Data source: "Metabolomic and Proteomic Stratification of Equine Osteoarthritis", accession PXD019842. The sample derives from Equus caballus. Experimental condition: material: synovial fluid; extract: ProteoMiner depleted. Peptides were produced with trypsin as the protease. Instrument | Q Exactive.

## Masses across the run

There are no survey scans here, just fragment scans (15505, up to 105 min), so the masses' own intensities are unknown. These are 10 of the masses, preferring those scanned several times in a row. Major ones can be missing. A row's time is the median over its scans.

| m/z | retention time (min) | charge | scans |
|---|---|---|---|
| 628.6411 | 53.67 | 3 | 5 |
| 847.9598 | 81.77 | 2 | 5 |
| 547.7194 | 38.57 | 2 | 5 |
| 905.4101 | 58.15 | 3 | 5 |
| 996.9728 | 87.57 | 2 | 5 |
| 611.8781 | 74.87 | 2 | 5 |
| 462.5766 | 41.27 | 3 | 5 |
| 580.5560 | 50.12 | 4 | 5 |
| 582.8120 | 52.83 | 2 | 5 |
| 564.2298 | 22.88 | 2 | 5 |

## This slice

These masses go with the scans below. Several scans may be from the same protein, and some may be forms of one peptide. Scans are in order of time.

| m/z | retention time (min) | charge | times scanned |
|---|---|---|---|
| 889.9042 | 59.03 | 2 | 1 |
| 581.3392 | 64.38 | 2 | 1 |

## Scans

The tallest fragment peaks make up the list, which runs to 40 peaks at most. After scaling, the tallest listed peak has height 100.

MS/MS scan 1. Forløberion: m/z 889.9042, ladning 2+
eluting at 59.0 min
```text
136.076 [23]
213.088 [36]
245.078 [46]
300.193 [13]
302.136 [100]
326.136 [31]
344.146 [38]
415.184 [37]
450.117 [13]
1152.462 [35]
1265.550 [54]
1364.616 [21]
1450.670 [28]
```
Likeliest peptide: EDVAVIC[Carbamidomethyl]SGQEPGLPDA + a sodium ion in place of a proton (+21.982 Da) (site open) (40%)
Protein: CD5 molecule like (CD5L, A0A9L0TP99), if the peptide is right
Labelled peaks:
- y3, 302.136
- y11, 1152.462
- y12, 1265.550
- y13, 1364.616
- b2, 245.078
- b3, 344.146
- b4, 415.184
- b3-H2O, 326.136
- int. PD, 213.088

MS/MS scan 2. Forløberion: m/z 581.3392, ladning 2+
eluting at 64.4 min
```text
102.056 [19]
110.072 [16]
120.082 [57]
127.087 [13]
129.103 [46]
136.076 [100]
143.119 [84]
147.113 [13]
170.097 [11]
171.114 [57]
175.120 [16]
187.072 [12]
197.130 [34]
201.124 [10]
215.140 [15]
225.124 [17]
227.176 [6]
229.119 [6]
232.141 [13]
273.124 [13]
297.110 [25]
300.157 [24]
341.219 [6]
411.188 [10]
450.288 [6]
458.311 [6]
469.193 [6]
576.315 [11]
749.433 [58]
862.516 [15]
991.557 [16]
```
Likeliest peptide: VAELFE[Carbamidomethyl]KLR (60%); VAELFEK[Carbamidomethyl]LR (10%)
Too few site-determining ions to place the modification firmly.
Protein: Sorting nexin (SNX5, A0A9L0TA91), if the peptide is right
Labelled peaks (first sequence):
- y1, 175.120
- y5, 749.433
- y6, 862.516
- y7, 991.557
- b2, 171.114
- b3, 300.157
- a2, 143.119
- immonium E, 102.056
- immonium F, 120.082

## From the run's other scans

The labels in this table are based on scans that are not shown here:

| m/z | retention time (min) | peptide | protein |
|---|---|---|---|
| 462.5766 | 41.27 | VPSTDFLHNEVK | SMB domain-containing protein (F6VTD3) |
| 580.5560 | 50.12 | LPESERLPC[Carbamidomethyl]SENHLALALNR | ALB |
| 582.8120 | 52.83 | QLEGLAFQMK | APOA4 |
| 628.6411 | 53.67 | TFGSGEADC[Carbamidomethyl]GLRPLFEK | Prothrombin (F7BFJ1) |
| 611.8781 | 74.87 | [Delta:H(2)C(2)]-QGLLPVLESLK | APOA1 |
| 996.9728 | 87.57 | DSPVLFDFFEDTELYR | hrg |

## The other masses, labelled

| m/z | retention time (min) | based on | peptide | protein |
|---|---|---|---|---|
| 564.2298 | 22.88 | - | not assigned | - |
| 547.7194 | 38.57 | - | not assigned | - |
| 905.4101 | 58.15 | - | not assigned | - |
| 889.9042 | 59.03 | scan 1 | EDVAVIC[Carbamidomethyl]SGQEPGLPDA + a sodium ion in place of a proton (+21.982 Da) (site open) (only a guess) | CD5L, if the peptide is right |
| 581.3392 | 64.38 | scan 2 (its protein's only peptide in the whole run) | VAELFE[Carbamidomethyl]KLR (uncertain) | SNX5, if the peptide is right (rests on one peptide) |
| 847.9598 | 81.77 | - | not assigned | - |